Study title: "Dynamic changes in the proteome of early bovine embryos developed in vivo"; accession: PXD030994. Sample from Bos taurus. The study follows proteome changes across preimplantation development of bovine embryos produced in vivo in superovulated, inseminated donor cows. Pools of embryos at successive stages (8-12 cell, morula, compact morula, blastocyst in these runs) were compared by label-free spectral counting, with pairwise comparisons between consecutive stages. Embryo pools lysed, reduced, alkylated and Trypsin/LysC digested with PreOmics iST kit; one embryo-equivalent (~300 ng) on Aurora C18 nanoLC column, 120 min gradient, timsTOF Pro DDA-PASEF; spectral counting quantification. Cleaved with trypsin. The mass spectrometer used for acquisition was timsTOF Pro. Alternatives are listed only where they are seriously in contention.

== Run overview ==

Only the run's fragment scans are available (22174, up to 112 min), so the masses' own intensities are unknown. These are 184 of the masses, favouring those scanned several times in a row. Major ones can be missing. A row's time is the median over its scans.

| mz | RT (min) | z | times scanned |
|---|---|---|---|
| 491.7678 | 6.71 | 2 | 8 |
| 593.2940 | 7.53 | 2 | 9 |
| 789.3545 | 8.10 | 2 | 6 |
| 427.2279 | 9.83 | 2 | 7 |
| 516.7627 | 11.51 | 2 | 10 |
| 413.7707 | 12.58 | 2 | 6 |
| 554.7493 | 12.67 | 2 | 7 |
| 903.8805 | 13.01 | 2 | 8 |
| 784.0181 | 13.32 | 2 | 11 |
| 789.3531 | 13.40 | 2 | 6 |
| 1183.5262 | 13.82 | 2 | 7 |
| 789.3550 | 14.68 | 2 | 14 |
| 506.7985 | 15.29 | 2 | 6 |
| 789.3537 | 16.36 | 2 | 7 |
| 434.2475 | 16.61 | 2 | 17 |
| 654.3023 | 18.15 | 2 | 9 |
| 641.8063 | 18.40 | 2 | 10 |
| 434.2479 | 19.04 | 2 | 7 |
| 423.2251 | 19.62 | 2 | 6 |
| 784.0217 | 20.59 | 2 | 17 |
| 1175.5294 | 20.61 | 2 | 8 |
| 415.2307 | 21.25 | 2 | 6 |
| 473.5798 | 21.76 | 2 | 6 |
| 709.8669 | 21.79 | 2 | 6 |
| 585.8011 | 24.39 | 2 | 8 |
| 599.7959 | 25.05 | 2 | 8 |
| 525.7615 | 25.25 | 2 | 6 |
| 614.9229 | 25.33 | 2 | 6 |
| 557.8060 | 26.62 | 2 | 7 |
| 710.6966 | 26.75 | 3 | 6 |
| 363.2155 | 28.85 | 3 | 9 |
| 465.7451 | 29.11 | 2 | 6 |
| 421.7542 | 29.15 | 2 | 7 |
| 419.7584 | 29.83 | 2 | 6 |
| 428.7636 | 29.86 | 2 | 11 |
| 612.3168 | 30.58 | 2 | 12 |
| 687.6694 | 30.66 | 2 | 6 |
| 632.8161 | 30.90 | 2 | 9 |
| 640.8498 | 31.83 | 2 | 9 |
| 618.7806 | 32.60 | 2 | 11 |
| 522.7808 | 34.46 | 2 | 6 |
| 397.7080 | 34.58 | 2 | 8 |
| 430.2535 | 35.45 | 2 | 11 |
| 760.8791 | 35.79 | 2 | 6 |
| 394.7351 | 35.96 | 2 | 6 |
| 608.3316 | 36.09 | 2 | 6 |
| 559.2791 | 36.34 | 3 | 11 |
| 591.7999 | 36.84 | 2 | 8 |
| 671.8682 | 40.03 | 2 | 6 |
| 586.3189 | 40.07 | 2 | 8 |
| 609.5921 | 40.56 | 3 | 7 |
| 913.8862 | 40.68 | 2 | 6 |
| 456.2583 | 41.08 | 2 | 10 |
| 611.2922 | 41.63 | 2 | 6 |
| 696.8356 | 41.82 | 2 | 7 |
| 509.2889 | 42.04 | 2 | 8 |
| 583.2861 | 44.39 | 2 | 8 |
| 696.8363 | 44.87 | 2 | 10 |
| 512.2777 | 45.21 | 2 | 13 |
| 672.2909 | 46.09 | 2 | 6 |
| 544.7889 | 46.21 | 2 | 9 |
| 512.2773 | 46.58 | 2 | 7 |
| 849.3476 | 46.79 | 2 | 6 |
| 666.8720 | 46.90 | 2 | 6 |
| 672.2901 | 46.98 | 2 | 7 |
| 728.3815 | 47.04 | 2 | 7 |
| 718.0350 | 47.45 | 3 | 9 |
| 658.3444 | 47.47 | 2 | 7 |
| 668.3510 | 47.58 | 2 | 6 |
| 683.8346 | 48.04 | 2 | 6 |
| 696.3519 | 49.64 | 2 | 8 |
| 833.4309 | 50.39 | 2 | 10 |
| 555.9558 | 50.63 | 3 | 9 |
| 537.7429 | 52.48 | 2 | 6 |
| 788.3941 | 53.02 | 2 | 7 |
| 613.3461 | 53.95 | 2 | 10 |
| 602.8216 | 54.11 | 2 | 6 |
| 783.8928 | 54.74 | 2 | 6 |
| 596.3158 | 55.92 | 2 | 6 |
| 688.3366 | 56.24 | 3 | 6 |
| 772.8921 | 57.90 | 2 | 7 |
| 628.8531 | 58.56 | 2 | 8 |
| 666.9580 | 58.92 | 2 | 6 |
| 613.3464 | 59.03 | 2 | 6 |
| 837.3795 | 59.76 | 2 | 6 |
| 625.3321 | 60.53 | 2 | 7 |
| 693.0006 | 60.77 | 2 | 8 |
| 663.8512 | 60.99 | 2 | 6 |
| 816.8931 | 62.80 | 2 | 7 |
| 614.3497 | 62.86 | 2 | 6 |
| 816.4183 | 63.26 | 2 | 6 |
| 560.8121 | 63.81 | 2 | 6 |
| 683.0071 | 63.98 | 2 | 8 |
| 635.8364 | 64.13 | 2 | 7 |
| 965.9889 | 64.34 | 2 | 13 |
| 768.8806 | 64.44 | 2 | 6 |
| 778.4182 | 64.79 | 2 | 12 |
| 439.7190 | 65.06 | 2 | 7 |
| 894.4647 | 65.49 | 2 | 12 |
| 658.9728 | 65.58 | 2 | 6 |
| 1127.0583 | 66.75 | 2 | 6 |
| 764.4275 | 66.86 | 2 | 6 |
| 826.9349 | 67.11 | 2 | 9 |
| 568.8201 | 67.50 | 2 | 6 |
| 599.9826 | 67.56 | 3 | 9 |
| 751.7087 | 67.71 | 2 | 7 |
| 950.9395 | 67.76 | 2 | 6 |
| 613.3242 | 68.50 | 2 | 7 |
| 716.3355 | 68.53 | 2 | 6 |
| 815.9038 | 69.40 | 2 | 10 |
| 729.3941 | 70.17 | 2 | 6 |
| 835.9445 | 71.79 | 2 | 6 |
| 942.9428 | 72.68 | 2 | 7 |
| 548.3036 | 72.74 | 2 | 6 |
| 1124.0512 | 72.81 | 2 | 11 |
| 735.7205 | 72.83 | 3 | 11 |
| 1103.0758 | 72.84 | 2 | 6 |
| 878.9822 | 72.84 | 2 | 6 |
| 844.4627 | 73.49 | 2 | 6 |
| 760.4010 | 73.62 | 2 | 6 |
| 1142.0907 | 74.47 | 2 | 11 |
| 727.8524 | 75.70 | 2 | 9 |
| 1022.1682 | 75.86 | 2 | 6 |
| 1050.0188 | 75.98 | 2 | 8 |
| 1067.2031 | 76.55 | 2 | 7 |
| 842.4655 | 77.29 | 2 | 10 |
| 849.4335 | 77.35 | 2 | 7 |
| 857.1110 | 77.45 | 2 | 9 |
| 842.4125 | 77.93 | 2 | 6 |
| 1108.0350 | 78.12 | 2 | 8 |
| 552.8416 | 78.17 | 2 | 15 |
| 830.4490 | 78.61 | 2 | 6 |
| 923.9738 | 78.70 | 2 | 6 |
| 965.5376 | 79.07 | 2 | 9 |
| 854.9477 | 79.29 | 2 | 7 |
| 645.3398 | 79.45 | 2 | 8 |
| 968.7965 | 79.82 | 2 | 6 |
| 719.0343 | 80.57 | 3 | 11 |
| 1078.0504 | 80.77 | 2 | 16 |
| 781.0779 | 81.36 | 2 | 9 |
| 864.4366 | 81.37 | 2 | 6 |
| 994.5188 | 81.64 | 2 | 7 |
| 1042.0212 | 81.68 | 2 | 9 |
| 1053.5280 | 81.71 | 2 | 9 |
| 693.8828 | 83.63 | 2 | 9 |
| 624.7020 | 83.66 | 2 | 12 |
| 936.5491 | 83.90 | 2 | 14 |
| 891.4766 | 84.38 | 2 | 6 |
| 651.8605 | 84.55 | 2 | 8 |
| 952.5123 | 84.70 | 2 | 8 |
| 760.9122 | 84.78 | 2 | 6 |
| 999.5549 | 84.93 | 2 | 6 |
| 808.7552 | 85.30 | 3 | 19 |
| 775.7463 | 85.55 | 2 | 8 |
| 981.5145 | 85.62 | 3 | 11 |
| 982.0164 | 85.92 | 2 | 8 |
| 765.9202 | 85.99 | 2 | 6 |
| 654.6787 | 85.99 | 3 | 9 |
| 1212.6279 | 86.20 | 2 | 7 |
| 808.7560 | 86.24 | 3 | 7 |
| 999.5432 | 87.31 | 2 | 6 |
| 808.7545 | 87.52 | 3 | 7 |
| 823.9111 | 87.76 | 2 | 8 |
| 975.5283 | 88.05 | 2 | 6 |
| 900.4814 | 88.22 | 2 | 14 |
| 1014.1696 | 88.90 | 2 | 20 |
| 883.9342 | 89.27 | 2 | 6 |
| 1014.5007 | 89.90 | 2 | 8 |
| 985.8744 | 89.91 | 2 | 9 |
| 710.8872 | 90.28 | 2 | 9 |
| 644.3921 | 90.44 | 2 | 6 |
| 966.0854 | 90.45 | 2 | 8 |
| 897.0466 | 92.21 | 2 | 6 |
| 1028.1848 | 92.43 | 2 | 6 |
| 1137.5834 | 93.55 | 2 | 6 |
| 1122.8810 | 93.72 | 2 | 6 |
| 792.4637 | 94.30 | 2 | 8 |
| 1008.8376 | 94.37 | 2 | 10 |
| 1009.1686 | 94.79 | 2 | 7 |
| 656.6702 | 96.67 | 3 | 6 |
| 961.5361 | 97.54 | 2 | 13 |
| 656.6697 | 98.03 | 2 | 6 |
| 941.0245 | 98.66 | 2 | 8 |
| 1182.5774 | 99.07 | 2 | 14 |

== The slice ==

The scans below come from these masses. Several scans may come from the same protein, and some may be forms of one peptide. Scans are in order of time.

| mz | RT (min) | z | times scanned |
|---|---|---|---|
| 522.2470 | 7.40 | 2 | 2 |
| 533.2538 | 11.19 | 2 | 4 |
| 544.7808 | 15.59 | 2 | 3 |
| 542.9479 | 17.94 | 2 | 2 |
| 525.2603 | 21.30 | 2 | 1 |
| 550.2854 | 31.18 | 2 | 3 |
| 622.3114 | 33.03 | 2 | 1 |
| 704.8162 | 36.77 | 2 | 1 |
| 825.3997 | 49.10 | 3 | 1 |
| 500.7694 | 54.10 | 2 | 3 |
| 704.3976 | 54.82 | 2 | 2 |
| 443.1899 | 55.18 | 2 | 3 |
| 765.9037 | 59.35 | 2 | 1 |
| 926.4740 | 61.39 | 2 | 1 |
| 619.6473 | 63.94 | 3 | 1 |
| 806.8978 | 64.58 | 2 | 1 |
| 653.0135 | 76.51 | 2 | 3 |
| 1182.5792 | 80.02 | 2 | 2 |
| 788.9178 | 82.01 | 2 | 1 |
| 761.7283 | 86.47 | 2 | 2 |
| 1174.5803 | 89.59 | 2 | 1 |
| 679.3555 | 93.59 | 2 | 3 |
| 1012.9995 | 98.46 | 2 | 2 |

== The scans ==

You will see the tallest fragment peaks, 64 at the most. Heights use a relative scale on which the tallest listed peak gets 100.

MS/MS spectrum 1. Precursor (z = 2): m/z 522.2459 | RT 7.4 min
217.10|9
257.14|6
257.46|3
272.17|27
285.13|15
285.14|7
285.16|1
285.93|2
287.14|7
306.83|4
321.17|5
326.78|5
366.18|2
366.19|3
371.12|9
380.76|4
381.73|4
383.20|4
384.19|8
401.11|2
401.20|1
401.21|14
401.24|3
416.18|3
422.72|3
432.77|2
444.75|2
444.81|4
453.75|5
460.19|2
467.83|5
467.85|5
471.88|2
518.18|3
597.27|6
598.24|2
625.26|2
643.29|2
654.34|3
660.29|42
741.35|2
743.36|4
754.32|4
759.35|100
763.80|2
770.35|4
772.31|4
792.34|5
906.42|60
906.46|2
Possible identities: {"HFVSGDEPR": "very strong, 99%"}
From: 2',3'-cyclic-nucleotide 3'-phosphodiesterase (CNP, P06623)
Explained peaks:
257.14  a2
272.17  y2
285.13  b2
287.14  y5^2
366.19  b3-H2O
383.20  y3-H2O
384.19  y3-NH3
401.21  y3
625.26  b6-H2O
643.29  b6
660.29  y6
741.35  y7-H2O
754.32  b7-H2O
759.35  y7
772.31  b7
906.42  y8

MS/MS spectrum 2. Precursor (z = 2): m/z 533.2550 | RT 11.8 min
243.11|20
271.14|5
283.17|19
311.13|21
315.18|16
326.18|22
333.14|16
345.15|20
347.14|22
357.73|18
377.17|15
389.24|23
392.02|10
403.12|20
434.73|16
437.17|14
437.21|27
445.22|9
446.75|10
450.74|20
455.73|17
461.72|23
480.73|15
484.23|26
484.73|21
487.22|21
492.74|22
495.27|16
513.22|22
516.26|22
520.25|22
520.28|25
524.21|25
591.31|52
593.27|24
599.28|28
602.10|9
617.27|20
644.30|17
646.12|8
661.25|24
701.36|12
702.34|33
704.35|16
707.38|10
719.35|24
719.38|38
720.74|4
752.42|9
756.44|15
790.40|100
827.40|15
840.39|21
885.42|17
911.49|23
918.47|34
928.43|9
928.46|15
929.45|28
Possible identities: {"M[Oxidation]QAQAMIEK": "very strong, 99%"}
From: Mitochondrial adenyl nucleotide antiporter SLC25A24 (SLC25A24, A5PJZ1)
Explained peaks:
347.14  b3
389.24  y3
520.28  y4
591.31  y5
701.36  y6-H2O
702.34  y6-NH3
719.38  y6
790.40  y7
918.47  y8

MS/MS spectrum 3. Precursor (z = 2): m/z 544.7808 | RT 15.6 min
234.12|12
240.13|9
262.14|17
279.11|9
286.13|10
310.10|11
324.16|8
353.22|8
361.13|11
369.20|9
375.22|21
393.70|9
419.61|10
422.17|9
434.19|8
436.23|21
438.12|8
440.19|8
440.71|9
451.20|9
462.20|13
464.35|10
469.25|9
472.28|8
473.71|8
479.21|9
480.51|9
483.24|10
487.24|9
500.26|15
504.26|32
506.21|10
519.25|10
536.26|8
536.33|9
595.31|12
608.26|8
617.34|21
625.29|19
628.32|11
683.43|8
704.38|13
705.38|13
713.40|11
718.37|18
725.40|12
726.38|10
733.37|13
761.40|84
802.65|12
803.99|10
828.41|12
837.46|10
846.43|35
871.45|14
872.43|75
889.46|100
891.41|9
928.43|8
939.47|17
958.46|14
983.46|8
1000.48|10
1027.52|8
Possible identities: {"AQQGSLEIDK": "very strong, 99%"}
From: Phosphatidate cytidylyltransferase, mitochondrial (TAMM41, Q32L81)
Explained peaks:
375.22  y3
436.23  y8-H2O^2
487.24  y4-NH3
500.26  y9-H2O^2
504.26  y4
617.34  y5
704.38  y6
761.40  y7
871.45  y8-H2O
872.43  y8-NH3
889.46  y8
1000.48  y9-NH3

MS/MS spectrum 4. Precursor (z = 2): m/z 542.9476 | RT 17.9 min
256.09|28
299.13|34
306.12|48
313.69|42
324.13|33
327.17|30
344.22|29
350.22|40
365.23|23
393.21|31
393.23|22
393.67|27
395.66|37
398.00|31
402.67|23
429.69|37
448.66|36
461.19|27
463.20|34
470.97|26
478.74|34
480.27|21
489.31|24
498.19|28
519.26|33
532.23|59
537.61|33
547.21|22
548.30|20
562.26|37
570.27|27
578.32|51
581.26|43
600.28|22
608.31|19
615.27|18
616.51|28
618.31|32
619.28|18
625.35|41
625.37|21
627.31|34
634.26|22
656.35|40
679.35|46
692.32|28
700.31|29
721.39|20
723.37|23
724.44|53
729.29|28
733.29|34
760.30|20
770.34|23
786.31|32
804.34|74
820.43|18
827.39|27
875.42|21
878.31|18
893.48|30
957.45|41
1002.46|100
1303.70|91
Possible identities: unknown

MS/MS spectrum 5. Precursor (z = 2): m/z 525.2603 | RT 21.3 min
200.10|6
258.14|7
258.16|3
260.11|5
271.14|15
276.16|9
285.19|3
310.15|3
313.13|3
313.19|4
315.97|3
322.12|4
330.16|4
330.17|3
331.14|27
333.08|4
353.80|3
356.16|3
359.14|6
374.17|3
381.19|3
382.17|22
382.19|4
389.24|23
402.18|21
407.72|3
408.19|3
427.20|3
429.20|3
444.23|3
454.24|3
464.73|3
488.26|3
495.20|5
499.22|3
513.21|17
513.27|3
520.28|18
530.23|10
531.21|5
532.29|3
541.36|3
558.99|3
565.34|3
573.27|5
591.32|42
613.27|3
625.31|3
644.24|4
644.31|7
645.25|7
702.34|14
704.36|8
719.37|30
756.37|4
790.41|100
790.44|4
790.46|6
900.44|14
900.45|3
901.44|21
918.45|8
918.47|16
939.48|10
Compared with scan 2, this peptide measures about 15.99 Da lighter. Recurring here: that scan's y3, y4, y5, y6, y7 and y8. Moved by the same mass: scan 2's b3 to 331.14.
Possible identities: {"MQAQAMIEK": "very strong, 99%"}
From: Mitochondrial adenyl nucleotide antiporter SLC25A24 (SLC25A24, A5PJZ1)
Explained peaks:
200.10  int QA
258.14  y2-H2O
260.11  b2
271.14  int AQA
276.16  y2
313.13  b3-H2O
331.14  b3
356.16  int MIE-H2O
374.17  int MIE
389.24  y3
402.18  int AQAM
513.21  b5-NH3
520.28  y4
530.23  b5
591.32  y5
644.24  b6-NH3
702.34  y6-NH3
719.37  y6
790.41  y7
900.45  y8-H2O
901.44  y8-NH3
918.47  y8

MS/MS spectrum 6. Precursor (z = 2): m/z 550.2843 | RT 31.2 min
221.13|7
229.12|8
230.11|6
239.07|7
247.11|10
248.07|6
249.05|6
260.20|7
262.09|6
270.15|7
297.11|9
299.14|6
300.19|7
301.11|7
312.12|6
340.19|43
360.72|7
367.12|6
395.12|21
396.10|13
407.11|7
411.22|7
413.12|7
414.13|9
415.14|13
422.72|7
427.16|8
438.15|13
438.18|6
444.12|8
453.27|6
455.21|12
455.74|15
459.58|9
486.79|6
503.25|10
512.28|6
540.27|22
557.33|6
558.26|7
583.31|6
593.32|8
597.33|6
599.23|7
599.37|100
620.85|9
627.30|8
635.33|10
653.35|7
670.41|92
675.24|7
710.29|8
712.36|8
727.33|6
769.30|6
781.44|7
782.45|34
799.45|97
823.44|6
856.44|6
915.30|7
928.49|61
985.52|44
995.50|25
Possible identities: {"NGEEAPELLK": "very strong, 99%"}
From: Sodium-dependent phosphate transport protein 2B (SLC34A2, Q27960)
Explained peaks:
300.19  y5^2
301.11  b3
340.19  int PEL
411.22  int APEL
413.12  b4-NH3
453.27  int PELL
455.74  y8-H2O^2
599.37  y5
670.41  y6
781.44  y7-H2O
799.45  y7
928.49  y8
985.52  y9

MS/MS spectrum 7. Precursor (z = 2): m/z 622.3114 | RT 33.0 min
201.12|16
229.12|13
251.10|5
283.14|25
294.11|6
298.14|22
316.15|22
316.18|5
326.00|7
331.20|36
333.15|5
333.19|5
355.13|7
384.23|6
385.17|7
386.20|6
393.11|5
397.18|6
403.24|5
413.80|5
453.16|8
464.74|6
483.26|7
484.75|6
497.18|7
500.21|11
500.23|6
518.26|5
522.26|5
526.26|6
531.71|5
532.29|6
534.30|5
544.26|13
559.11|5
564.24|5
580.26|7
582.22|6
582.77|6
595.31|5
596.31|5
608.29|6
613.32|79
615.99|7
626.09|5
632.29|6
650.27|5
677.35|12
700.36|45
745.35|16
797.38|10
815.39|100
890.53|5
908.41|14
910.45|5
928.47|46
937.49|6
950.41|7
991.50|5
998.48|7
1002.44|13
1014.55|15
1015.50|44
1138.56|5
Possible identities: {"DLSLDSPGQPSK": "very strong, 99%"}
From: Multivesicular body subunit 12A (MVB12A, Q3T0N1)
Explained peaks:
201.12  a2
229.12  b2
283.14  int PGQ
298.14  b3-H2O
316.15  b3
331.20  y3
464.74  y9^2
526.26  b5-H2O
544.26  b5
595.31  y6-H2O
596.31  y6-NH3
613.32  y6
700.36  y7
797.38  y8-H2O
815.39  y8
910.45  y9-H2O
928.47  y9
998.48  y10-NH3
1015.50  y10

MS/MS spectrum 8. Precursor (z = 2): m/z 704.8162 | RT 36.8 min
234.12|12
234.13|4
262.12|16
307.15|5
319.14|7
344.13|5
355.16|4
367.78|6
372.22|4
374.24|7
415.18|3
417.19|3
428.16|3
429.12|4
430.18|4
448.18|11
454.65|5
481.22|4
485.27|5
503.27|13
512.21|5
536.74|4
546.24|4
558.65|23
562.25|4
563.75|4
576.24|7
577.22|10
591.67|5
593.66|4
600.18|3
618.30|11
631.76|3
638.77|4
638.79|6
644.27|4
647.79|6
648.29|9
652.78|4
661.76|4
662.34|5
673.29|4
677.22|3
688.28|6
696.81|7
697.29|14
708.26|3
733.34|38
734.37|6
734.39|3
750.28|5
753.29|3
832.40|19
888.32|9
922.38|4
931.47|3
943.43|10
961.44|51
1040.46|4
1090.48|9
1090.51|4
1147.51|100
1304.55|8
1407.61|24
Possible identities: {"NFGEEVDDENLK": "very strong, 99%"}
From: Polyadenylate-binding protein (PABPC4, F6RN21)
Explained peaks:
234.12  a2
262.12  b2
319.14  b3
374.24  y3
415.18  int GEEV
430.18  b4-H2O
448.18  b4
481.22  y8^2
485.27  y4-H2O
503.27  y4
536.74  y9-H2O^2
577.22  b5
618.30  y5
638.79  y11-H2O^2
647.79  y11^2
648.29  y11^2 M+1
733.34  y6
832.40  y7
888.32  b8-H2O
943.43  y8-H2O
961.44  y8
1090.48  y9
1147.51  y10

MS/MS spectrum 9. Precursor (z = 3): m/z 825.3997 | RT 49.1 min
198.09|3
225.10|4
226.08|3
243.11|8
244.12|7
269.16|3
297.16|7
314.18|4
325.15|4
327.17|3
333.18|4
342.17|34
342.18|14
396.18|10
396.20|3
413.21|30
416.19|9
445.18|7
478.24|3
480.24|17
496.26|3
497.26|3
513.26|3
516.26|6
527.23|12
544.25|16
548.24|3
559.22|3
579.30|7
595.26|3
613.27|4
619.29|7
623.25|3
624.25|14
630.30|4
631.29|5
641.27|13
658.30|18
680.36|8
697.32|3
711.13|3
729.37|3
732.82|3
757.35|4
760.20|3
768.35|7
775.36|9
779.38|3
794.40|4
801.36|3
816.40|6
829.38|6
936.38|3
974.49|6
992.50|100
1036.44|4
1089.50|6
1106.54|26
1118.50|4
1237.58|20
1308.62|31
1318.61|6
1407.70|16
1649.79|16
Possible identities: unassigned

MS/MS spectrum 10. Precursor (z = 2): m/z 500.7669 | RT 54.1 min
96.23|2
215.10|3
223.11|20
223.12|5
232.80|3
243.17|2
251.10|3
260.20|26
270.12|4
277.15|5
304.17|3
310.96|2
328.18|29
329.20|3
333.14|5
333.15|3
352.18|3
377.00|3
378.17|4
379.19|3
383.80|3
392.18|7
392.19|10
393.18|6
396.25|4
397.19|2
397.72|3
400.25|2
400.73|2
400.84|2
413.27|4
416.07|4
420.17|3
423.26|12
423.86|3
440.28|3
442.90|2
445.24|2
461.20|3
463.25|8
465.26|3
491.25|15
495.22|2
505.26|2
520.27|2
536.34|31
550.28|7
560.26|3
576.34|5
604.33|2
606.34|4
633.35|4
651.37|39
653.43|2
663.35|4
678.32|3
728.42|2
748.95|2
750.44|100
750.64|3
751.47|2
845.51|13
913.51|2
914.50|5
Possible identities: {"SYVDLYLK": "very strong, 99%"}
From: DNA topoisomerase 2 (TOP2A, F1MDU7)
Explained peaks:
215.10  int VD
223.11  a2
243.17  y2-NH3
251.10  b2
260.20  y2
277.15  int LY
328.18  int VDL
378.17  int YVD
423.26  y3
491.25  int YVDL
505.26  int DLYL
536.34  y4
560.26  b5-H2O
633.35  y5-H2O
651.37  y5
750.44  y6
913.51  y7

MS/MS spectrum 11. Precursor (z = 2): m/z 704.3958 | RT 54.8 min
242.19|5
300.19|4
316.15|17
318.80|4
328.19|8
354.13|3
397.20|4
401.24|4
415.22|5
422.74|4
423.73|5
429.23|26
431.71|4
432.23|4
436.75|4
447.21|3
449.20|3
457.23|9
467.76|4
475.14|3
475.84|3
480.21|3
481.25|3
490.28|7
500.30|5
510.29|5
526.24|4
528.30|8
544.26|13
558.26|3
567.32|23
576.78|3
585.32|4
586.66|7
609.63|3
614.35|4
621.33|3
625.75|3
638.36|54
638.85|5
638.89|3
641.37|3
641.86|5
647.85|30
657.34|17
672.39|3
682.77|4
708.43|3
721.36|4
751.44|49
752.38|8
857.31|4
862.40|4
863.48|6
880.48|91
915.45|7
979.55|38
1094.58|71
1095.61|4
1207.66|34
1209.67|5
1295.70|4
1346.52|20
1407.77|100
Possible identities: {"LSLDVEIATYRK": "very strong, 99%"}
From: Keratin 2 (KRT2, G3MZ71) (or a close relative)
Explained peaks:
316.15  int SLD
328.19  int LDV
401.24  a4
415.22  int SLDV
429.23  b4
432.23  y7-NH3^2
457.23  int LDVE
490.28  y8^2
500.30  a5
510.29  b5-H2O
528.30  b5
567.32  y4
621.33  y5-NH3
638.36  y5
638.85  y11-H2O^2
647.85  y11^2
657.34  b6
751.44  y6
880.48  y7
979.55  y8
1094.58  y9
1207.66  y10
1407.77  p

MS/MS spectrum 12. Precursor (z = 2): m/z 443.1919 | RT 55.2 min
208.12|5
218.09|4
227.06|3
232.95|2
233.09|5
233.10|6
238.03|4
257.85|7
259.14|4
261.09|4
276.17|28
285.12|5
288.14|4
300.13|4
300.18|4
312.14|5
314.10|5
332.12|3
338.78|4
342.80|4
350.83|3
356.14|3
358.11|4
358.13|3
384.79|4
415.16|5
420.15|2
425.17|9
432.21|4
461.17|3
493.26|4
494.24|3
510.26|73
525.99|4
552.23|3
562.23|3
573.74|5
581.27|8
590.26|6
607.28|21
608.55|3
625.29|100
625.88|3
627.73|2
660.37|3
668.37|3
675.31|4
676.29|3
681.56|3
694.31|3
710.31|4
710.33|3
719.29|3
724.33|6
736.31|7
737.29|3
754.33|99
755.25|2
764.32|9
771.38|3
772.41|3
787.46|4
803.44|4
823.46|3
Possible identities: {"MEDFSTR": "strong, 95%"}
From: Transmembrane protein 243 (TMEM243, A0JNK6)
Explained peaks:
233.10  a2
259.14  y2-NH3
261.09  b2
276.17  y2
358.11  b3-H2O
510.26  y4
607.28  y5-H2O
625.29  y5
736.31  y6-H2O
754.33  y6

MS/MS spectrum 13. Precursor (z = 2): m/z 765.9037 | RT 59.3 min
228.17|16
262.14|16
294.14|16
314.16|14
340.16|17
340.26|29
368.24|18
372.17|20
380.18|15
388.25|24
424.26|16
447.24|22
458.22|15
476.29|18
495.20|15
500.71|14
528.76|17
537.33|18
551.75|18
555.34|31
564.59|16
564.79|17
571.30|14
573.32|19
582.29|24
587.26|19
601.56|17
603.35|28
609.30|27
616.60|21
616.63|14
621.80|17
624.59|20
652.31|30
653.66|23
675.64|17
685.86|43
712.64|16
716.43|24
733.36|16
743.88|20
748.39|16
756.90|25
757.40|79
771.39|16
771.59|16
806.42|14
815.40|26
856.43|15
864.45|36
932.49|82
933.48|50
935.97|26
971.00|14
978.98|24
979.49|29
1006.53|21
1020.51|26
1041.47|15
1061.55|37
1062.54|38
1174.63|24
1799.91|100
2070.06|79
Possible identities: {"QVELESEIQSLQK": "very strong, 99%"}
From: Kinesin-like protein KIF15 (KIF15, A0AAA9T2V7)
Explained peaks:
388.25  y3
603.35  y5
716.43  y6
756.90  p-H2O^2
757.40  p-NH3^2
932.49  y8
1061.55  y9
1174.63  y10

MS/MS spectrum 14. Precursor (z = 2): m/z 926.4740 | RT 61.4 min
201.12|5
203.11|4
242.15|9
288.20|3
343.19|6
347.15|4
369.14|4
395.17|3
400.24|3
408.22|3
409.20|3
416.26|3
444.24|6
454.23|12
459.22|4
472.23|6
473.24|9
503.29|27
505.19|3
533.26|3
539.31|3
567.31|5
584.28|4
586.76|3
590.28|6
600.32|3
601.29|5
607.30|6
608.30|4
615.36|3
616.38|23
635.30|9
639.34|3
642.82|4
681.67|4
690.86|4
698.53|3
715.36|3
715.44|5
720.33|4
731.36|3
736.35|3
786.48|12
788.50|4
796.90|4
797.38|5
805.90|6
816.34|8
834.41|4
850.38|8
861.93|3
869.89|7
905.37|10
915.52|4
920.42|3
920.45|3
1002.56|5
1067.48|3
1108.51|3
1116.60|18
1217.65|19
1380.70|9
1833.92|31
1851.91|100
Possible identities: {"LQTEYTNSEAVISQLR": "very strong, 99%"}
From: Early endosome antigen 1 (EEA1, A0AAA9T7M1)
Explained peaks:
242.15  b2
288.20  y2
343.19  b3
416.26  y3
444.24  a4
454.23  b4-H2O
472.23  b4
503.29  y4
600.32  y11-H2O^2
607.30  a5
616.38  y5
635.30  b5
690.86  y12^2
715.44  y6
736.35  b6
786.48  y7
796.90  y14-H2O^2
797.38  y14-NH3^2
805.90  y14^2
915.52  y8
920.42  b8-NH3
1002.56  y9
1116.60  y10
1217.65  y11
1380.70  y12

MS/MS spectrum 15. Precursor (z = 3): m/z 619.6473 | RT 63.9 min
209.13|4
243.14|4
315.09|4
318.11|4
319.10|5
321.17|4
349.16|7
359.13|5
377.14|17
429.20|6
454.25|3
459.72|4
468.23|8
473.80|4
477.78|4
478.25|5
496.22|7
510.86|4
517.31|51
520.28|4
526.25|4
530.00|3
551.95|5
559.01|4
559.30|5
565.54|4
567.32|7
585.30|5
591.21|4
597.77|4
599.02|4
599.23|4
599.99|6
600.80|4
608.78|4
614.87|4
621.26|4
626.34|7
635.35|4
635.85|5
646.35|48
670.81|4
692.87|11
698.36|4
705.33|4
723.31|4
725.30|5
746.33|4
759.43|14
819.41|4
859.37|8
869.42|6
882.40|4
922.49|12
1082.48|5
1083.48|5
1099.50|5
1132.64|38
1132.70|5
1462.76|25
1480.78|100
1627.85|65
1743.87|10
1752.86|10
Possible identities: {"NDFPNHPLYLEGALTR": "very strong, 99%"}
From: hyaluronoglucosaminidase (CEMIP, A0A3Q1NM28)
Explained peaks:
349.16  int PNH
359.13  b3-H2O
377.14  b3
517.31  y5
597.77  b10-NH3^2
626.34  y11-H2O^2
635.35  y11^2
635.85  y11^2 M+1
646.35  y6
670.81  b11^2
725.30  b6
759.43  y7
922.49  y8
1132.64  y10
1462.76  y13-H2O
1480.78  y13
1627.85  y14

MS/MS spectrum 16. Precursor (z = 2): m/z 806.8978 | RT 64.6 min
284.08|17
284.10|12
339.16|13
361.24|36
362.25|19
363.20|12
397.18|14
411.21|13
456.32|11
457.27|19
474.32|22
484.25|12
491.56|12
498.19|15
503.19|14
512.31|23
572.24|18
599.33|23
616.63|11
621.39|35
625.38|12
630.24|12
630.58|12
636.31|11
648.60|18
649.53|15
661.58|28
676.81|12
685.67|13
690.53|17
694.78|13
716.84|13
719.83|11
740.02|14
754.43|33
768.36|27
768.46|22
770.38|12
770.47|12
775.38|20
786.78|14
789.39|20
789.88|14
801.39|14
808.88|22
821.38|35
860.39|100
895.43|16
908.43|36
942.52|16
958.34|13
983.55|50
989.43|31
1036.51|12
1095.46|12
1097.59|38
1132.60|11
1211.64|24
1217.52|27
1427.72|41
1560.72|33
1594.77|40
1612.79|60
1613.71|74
Possible identities: {"GQDTNNSQFFITLK": "very strong, 99%"}
From: E3 SUMO-protein ligase RanBP2 (RANBP2, A0A3Q1LLS4)
Explained peaks:
284.08  b3-NH3
361.24  y3
456.32  y4-H2O
474.32  y4
498.19  b5-H2O
621.39  y5
768.46  y6
983.55  y8
1097.59  y9
1211.64  y10
1612.79  p

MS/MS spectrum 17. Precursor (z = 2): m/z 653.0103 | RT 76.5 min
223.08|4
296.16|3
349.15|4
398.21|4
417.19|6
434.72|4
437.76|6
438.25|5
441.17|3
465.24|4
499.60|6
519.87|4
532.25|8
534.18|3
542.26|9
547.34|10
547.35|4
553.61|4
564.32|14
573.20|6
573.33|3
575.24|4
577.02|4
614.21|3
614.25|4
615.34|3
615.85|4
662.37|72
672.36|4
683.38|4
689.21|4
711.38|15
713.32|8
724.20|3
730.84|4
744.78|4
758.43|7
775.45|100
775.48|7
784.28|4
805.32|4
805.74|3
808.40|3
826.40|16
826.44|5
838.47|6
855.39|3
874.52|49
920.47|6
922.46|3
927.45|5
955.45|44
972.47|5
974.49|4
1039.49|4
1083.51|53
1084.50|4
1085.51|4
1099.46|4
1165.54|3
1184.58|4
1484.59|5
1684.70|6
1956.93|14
Possible identities: unidentified
A peptide near this m/z would explain some peaks: LVDHVFDEQVIDSLTVK (3+), giving b5 564.32, y6 662.37, b6 711.38, y7 775.45, b7 826.40, y8 874.52, b8 955.45, b9 1083.51

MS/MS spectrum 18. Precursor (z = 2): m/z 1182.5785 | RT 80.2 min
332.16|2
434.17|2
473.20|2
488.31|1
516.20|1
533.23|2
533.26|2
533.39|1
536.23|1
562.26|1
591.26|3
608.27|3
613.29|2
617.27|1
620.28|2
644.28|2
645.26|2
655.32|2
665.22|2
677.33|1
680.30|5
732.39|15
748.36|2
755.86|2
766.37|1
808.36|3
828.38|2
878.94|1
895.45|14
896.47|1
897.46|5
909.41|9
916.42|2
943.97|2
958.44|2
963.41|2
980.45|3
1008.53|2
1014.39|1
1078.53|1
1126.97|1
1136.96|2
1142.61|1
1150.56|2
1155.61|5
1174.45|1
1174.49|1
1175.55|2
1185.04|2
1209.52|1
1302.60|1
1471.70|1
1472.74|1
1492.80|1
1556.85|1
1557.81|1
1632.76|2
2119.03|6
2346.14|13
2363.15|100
Possible identities: {"FVSGSMAGATAQTFIYPM[Oxidation]EVLK": "strong, 90%"}
From: Mitochondrial adenyl nucleotide antiporter SLC25A24 (SLC25A24, A5PJZ1)
Explained peaks:
473.20  int PM[Oxidation]EV
488.31  y4
591.26  b6-H2O
680.30  b7
732.39  y6
808.36  b9
895.45  y7
909.41  b10
943.97  y17^2
980.45  b11
1008.53  y8
1155.61  y9
1492.80  y13-CH4SO
1632.76  b16

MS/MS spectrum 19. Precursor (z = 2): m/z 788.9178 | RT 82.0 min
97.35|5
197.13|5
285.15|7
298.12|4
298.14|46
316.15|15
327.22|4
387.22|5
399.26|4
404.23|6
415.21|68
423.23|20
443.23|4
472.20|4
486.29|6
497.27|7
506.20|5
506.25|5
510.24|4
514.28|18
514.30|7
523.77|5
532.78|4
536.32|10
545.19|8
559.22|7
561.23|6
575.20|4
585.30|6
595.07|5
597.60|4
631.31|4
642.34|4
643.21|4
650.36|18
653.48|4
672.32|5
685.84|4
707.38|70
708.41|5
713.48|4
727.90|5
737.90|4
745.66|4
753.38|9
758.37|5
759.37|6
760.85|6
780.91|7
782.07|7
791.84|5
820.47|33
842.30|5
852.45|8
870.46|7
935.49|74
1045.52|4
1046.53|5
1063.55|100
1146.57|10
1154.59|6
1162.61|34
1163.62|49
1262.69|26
Possible identities: {"DTVVVQDLGNIFTR": "very strong, 99%"}
From: Lysosomal protective protein (CTSA, Q3MI05)
Explained peaks:
285.15  int LGN
298.14  b3-H2O
316.15  b3
387.22  a4
399.26  int TVVV
415.21  b4
423.23  y3
486.29  a5
514.28  b5
523.77  y9-NH3^2
536.32  y4
642.34  b6
650.36  y5
707.38  y6
820.47  y7
852.45  b8-H2O
870.46  b8
935.49  y8
1046.53  y9-NH3
1063.55  y9
1154.59  b11
1162.61  y10

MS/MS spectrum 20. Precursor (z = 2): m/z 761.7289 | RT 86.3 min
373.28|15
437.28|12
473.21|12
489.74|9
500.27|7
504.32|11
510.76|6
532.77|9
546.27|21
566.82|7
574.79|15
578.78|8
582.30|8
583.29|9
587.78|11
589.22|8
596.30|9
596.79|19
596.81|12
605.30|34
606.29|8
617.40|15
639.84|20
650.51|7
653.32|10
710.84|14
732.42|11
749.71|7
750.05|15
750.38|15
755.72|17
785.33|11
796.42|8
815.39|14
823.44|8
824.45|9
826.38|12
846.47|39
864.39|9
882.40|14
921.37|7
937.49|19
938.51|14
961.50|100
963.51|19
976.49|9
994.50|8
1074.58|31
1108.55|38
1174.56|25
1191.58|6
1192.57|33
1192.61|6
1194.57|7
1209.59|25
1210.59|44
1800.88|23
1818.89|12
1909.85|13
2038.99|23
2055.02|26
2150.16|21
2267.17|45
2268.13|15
Possible identities: unknown
A peptide near this m/z would explain some peaks: IITHPNFNGNTLDNDIMLIK (3+), giving y3 373.28, y5 617.40, y7 846.47, b8 937.49, y8 961.50, b9 994.50, y9 1074.58, b10 1108.55

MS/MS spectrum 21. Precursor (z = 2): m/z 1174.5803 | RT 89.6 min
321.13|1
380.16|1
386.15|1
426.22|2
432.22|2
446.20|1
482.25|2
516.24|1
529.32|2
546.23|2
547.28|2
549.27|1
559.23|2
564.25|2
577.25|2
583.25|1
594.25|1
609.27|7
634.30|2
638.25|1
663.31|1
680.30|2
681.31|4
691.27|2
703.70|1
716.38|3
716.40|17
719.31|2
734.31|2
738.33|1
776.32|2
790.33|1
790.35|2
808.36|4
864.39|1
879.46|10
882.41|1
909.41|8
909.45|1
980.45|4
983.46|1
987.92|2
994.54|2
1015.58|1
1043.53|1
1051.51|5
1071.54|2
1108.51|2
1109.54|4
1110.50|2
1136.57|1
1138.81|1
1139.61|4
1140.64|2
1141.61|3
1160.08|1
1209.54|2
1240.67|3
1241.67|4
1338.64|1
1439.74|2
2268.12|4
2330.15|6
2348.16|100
Against scan 18, this peptide measures about 16.00 Da lighter. Shared peaks include that scan's b7, b9, b10 and b11. Shifted by that mass: that scan's y6 to 716.40, y7 to 879.46, y9 to 1139.61.
Possible identities: {"FVSGSMAGATAQTFIYPMEVLK": "strong, 90%"}
From: Mitochondrial adenyl nucleotide antiporter SLC25A24 (SLC25A24, A5PJZ1)
Explained peaks:
609.27  b6
680.30  b7
716.40  y6
719.31  b8-H2O
790.35  b9-H2O
808.36  b9
879.46  y7
909.41  b10
980.45  b11
1051.51  y20^2
1108.51  b12
1139.61  y9
1209.54  b13
1240.67  y10
1241.67  y10 M+1
1338.64  b14-H2O
1439.74  y12
2348.16  p

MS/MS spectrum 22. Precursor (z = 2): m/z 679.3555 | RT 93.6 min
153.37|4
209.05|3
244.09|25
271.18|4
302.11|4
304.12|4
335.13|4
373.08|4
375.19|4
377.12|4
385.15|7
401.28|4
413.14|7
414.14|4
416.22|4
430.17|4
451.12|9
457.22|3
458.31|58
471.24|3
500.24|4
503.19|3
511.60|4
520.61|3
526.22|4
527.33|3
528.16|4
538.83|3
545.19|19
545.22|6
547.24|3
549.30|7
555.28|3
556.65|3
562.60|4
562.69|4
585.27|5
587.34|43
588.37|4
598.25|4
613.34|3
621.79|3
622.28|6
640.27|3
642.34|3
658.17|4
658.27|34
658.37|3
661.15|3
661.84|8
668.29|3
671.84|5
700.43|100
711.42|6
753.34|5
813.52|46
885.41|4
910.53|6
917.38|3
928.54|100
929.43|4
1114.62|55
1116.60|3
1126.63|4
Possible identities: {"DQWDIIEGLIR": "very strong, 99%"}
From: 2,4-dienoyl-CoA reductase [(3E)-enoyl-CoA-producing], mitochondrial (DECR1, A0A3Q1LNW7)
Explained peaks:
244.09  b2
271.18  y2-NH3
401.28  y3
413.14  b3-NH3
430.17  b3
458.31  y4
528.16  b4-NH3
545.19  b4
549.30  y9-NH3^2
587.34  y5
613.34  y10-NH3^2
640.27  b5-H2O
658.27  b5
700.43  y6
753.34  b6-H2O
813.52  y7
910.53  y8-H2O
928.54  y8
1114.62  y9

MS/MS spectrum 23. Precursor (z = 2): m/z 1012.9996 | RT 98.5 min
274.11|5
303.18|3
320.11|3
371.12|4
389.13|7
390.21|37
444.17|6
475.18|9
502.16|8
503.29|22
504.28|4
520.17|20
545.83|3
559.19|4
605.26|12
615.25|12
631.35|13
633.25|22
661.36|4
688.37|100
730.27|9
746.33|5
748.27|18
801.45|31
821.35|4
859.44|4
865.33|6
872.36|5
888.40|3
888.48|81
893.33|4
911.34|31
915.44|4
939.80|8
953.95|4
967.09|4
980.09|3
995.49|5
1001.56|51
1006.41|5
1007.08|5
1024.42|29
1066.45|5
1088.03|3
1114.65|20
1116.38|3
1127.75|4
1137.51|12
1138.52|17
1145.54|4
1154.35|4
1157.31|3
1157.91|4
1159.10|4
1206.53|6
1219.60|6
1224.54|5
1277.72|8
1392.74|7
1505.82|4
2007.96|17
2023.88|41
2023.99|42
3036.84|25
Possible identities: {"SDADMLDYLLSLGQISQR": "very strong, 99%"}
From: Protein FAM151A (FAM151A, F1N3E9)
Explained peaks:
303.18  y2
371.12  b4-H2O
389.13  b4
390.21  y3
475.18  int DMLD
502.16  b5-H2O
503.29  y4
520.17  b5
605.26  a6
615.25  b6-H2O
631.35  y5
633.25  b6
688.37  y6
730.27  b7-H2O
748.27  b7
801.45  y7
888.48  y8
893.33  b8-H2O
911.34  b8
1001.56  y9
1006.41  b9-H2O
1024.42  b9
1114.65  y10
1137.51  b10
1206.53  b11-H2O
1224.54  b11
1277.72  y11
1392.74  y12
1505.82  y13

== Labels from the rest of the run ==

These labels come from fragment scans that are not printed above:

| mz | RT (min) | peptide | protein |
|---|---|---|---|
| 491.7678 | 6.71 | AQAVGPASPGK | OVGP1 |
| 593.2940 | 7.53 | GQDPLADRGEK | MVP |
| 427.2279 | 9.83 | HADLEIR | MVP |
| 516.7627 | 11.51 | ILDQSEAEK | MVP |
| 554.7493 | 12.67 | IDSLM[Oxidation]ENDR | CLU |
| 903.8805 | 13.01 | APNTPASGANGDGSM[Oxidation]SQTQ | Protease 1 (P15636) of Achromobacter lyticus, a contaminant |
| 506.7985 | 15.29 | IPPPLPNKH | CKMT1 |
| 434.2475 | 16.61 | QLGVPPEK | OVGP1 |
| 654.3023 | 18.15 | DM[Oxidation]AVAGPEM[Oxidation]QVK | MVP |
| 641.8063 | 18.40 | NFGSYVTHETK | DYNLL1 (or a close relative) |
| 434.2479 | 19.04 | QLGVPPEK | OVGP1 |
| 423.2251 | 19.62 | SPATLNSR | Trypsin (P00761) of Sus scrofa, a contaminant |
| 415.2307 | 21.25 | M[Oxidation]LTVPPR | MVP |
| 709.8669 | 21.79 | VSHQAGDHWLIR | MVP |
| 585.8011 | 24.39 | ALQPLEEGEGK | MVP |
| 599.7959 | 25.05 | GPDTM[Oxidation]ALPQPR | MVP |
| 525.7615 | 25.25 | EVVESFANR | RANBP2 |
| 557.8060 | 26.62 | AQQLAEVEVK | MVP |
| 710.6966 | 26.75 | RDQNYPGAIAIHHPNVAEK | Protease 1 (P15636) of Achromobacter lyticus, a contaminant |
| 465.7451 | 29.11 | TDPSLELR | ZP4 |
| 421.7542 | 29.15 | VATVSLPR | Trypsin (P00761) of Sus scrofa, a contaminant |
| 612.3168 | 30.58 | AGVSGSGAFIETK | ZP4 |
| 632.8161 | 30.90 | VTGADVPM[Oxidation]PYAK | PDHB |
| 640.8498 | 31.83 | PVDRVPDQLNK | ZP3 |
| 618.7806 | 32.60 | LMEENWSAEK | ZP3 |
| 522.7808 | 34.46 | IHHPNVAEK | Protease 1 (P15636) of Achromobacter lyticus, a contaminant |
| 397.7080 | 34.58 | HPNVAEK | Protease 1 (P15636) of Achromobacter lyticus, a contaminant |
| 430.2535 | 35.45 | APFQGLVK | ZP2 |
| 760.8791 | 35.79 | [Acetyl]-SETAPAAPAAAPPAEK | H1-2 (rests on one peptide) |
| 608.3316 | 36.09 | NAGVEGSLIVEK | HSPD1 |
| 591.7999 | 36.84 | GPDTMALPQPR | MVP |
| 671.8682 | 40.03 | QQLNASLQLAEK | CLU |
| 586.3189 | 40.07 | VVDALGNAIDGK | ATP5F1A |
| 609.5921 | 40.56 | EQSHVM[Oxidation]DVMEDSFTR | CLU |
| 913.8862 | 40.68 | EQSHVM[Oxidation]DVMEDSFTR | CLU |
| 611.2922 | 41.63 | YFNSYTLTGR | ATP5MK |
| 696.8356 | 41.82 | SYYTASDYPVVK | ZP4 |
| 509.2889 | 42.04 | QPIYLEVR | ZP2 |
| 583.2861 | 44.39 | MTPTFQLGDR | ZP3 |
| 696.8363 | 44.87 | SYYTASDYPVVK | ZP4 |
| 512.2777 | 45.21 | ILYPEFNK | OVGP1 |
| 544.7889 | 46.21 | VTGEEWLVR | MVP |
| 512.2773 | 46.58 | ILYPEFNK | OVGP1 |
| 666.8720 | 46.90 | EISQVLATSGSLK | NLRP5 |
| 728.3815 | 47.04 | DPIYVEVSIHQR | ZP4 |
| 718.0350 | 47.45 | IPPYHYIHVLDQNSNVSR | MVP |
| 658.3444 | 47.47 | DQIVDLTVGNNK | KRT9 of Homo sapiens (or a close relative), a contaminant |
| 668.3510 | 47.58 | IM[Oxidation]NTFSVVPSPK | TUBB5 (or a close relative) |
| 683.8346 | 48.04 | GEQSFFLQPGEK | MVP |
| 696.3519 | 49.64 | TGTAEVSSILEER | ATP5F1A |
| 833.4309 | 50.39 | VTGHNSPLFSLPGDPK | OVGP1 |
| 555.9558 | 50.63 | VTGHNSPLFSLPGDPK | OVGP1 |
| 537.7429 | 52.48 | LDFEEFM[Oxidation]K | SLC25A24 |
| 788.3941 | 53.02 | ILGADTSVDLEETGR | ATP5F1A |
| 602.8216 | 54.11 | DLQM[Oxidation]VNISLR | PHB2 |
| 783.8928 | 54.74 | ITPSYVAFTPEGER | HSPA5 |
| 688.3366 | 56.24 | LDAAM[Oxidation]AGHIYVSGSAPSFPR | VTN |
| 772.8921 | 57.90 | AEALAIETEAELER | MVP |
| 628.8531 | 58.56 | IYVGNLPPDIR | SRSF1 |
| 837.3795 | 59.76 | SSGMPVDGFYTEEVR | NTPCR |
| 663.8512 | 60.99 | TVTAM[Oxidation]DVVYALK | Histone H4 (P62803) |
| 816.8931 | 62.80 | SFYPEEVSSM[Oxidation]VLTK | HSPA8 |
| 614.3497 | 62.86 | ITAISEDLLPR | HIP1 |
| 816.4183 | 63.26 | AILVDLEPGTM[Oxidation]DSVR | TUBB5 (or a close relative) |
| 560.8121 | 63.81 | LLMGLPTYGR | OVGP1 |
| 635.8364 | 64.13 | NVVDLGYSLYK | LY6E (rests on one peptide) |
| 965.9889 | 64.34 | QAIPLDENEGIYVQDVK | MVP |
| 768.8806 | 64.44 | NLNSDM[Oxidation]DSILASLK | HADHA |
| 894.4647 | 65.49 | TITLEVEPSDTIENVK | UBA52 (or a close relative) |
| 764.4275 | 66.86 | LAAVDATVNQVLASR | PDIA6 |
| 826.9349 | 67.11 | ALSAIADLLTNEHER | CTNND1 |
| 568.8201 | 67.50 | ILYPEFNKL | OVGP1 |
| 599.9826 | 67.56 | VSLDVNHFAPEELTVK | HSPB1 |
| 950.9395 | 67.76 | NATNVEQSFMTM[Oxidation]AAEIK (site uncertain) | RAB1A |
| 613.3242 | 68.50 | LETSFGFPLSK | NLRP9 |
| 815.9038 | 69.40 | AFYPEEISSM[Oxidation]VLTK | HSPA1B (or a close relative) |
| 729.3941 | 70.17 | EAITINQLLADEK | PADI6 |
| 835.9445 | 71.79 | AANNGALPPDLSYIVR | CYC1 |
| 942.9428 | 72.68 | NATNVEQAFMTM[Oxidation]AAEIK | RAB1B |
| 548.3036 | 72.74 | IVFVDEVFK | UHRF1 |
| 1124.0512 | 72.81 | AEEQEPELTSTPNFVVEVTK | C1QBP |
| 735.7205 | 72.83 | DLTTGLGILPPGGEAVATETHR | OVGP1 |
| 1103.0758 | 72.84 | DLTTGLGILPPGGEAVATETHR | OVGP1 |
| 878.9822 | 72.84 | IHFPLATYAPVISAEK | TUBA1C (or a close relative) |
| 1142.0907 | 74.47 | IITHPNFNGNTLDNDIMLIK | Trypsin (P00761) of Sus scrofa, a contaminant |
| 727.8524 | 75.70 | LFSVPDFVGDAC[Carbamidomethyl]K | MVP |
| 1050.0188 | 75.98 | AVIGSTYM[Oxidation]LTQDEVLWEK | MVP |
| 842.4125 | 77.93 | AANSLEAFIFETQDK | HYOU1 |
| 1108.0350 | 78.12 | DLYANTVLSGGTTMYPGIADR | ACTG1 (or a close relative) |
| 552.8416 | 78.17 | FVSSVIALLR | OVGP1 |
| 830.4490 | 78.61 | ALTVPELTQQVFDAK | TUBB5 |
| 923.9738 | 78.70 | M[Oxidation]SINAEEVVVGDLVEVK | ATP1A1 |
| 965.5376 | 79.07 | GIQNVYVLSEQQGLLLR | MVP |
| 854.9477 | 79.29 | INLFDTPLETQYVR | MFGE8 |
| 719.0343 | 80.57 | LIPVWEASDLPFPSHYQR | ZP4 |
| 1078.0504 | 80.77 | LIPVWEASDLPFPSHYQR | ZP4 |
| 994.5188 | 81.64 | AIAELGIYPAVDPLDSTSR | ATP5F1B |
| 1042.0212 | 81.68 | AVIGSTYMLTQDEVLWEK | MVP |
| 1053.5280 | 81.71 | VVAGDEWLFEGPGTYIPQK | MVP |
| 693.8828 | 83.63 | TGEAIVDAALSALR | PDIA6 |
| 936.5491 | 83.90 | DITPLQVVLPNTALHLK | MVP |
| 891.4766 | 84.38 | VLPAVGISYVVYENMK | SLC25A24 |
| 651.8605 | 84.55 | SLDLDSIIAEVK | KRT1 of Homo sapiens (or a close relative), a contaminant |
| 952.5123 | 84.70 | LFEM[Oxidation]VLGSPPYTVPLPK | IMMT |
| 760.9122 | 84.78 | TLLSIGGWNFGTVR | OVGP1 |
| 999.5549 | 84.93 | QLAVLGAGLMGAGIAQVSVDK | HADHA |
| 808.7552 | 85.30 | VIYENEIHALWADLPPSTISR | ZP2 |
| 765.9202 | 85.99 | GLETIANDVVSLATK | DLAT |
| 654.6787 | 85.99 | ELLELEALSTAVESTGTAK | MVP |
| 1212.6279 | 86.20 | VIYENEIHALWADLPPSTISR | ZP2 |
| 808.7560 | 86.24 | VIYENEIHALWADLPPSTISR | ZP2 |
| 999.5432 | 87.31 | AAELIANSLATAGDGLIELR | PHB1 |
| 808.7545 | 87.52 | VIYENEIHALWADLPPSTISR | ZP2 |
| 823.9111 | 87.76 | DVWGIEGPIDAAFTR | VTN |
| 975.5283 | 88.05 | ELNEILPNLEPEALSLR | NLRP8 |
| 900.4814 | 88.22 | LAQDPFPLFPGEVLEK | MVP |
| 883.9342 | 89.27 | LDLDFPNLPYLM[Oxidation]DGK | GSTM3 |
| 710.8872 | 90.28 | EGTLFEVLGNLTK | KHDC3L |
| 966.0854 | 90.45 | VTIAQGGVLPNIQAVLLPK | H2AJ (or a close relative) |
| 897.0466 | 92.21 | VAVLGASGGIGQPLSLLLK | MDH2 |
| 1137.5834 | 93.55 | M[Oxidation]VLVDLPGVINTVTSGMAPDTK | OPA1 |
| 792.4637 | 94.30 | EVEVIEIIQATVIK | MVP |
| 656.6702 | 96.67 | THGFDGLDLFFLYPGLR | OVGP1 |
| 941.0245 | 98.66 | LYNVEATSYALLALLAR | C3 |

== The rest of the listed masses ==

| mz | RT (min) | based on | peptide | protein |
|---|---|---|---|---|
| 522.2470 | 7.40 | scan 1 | HFVSGDEPR | CNP |
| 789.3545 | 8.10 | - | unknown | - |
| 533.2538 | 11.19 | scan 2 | M[Oxidation]QAQAMIEK | SLC25A24 |
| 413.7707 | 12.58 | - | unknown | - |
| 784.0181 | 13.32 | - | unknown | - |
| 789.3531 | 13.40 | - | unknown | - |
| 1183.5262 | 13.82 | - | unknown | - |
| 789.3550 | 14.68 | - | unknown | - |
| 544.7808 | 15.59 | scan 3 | AQQGSLEIDK | TAMM41 |
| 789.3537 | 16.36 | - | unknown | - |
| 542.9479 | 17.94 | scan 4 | unknown | - |
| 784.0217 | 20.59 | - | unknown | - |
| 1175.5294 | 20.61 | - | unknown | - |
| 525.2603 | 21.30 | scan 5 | MQAQAMIEK | SLC25A24 |
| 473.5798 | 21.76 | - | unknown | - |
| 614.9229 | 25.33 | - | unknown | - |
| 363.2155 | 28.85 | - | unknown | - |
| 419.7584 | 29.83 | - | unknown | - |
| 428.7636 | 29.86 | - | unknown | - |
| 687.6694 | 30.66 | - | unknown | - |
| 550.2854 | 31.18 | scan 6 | NGEEAPELLK | SLC34A2 |
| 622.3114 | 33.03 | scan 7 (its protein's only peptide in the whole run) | DLSLDSPGQPSK | MVB12A (rests on one peptide) |
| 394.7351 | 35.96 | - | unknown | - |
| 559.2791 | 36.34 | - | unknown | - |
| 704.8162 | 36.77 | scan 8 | NFGEEVDDENLK | PABPC4 |
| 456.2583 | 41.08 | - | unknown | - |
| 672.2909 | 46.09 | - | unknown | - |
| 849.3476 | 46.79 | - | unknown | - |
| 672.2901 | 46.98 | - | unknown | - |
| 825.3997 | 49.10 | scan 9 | unknown | - |
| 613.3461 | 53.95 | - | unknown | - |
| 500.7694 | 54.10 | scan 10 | SYVDLYLK | TOP2A |
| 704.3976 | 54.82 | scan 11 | LSLDVEIATYRK | KRT2 (or a close relative) |
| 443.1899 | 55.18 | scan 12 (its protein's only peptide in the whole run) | MEDFSTR | TMEM243 (rests on one peptide) |
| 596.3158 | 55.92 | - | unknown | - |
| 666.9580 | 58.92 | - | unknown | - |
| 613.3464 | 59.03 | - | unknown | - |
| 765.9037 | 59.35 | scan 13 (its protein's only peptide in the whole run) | QVELESEIQSLQK | KIF15 (rests on one peptide) |
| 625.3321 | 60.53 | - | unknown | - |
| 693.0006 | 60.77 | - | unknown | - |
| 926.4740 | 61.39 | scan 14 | LQTEYTNSEAVISQLR | EEA1 |
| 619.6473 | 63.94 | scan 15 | NDFPNHPLYLEGALTR | CEMIP |
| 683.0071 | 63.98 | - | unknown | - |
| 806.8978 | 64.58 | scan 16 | GQDTNNSQFFITLK | RANBP2 |
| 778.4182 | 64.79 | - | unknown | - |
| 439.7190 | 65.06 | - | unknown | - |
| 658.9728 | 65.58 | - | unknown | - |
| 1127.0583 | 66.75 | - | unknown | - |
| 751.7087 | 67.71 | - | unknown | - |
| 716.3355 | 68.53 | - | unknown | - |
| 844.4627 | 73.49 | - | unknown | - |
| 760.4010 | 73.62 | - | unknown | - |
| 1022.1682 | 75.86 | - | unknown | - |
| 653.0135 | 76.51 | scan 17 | unknown | - |
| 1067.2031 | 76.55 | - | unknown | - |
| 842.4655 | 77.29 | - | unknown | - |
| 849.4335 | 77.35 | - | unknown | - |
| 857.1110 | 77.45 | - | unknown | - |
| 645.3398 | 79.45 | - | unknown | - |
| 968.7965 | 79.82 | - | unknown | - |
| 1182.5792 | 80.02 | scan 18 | FVSGSMAGATAQTFIYPM[Oxidation]EVLK | SLC25A24 |
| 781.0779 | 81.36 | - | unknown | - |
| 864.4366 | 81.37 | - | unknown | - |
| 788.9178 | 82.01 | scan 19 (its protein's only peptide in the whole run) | DTVVVQDLGNIFTR | CTSA (rests on one peptide) |
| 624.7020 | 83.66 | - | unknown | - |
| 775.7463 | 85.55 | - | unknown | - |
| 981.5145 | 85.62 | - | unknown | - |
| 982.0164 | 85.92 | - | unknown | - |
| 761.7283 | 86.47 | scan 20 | unknown | - |
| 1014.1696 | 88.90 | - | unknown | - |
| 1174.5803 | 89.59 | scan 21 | FVSGSMAGATAQTFIYPMEVLK | SLC25A24 |
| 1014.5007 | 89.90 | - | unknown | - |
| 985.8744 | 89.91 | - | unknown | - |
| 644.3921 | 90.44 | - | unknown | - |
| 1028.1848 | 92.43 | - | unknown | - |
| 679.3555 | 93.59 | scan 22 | DQWDIIEGLIR | DECR1 |
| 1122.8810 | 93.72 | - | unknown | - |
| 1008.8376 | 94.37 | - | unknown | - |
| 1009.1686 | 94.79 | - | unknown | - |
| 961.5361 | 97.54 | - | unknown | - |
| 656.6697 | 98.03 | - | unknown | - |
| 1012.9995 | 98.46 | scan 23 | SDADMLDYLLSLGQISQR | FAM151A |
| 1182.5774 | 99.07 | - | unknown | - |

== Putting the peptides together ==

- Scans 2, 5, 18 and 21: 2 peptides of Mitochondrial adenyl nucleotide antiporter SLC25A24 (SLC25A24, A5PJZ1). These scans cover residues 292-313 and 413-421 of its 477 residues.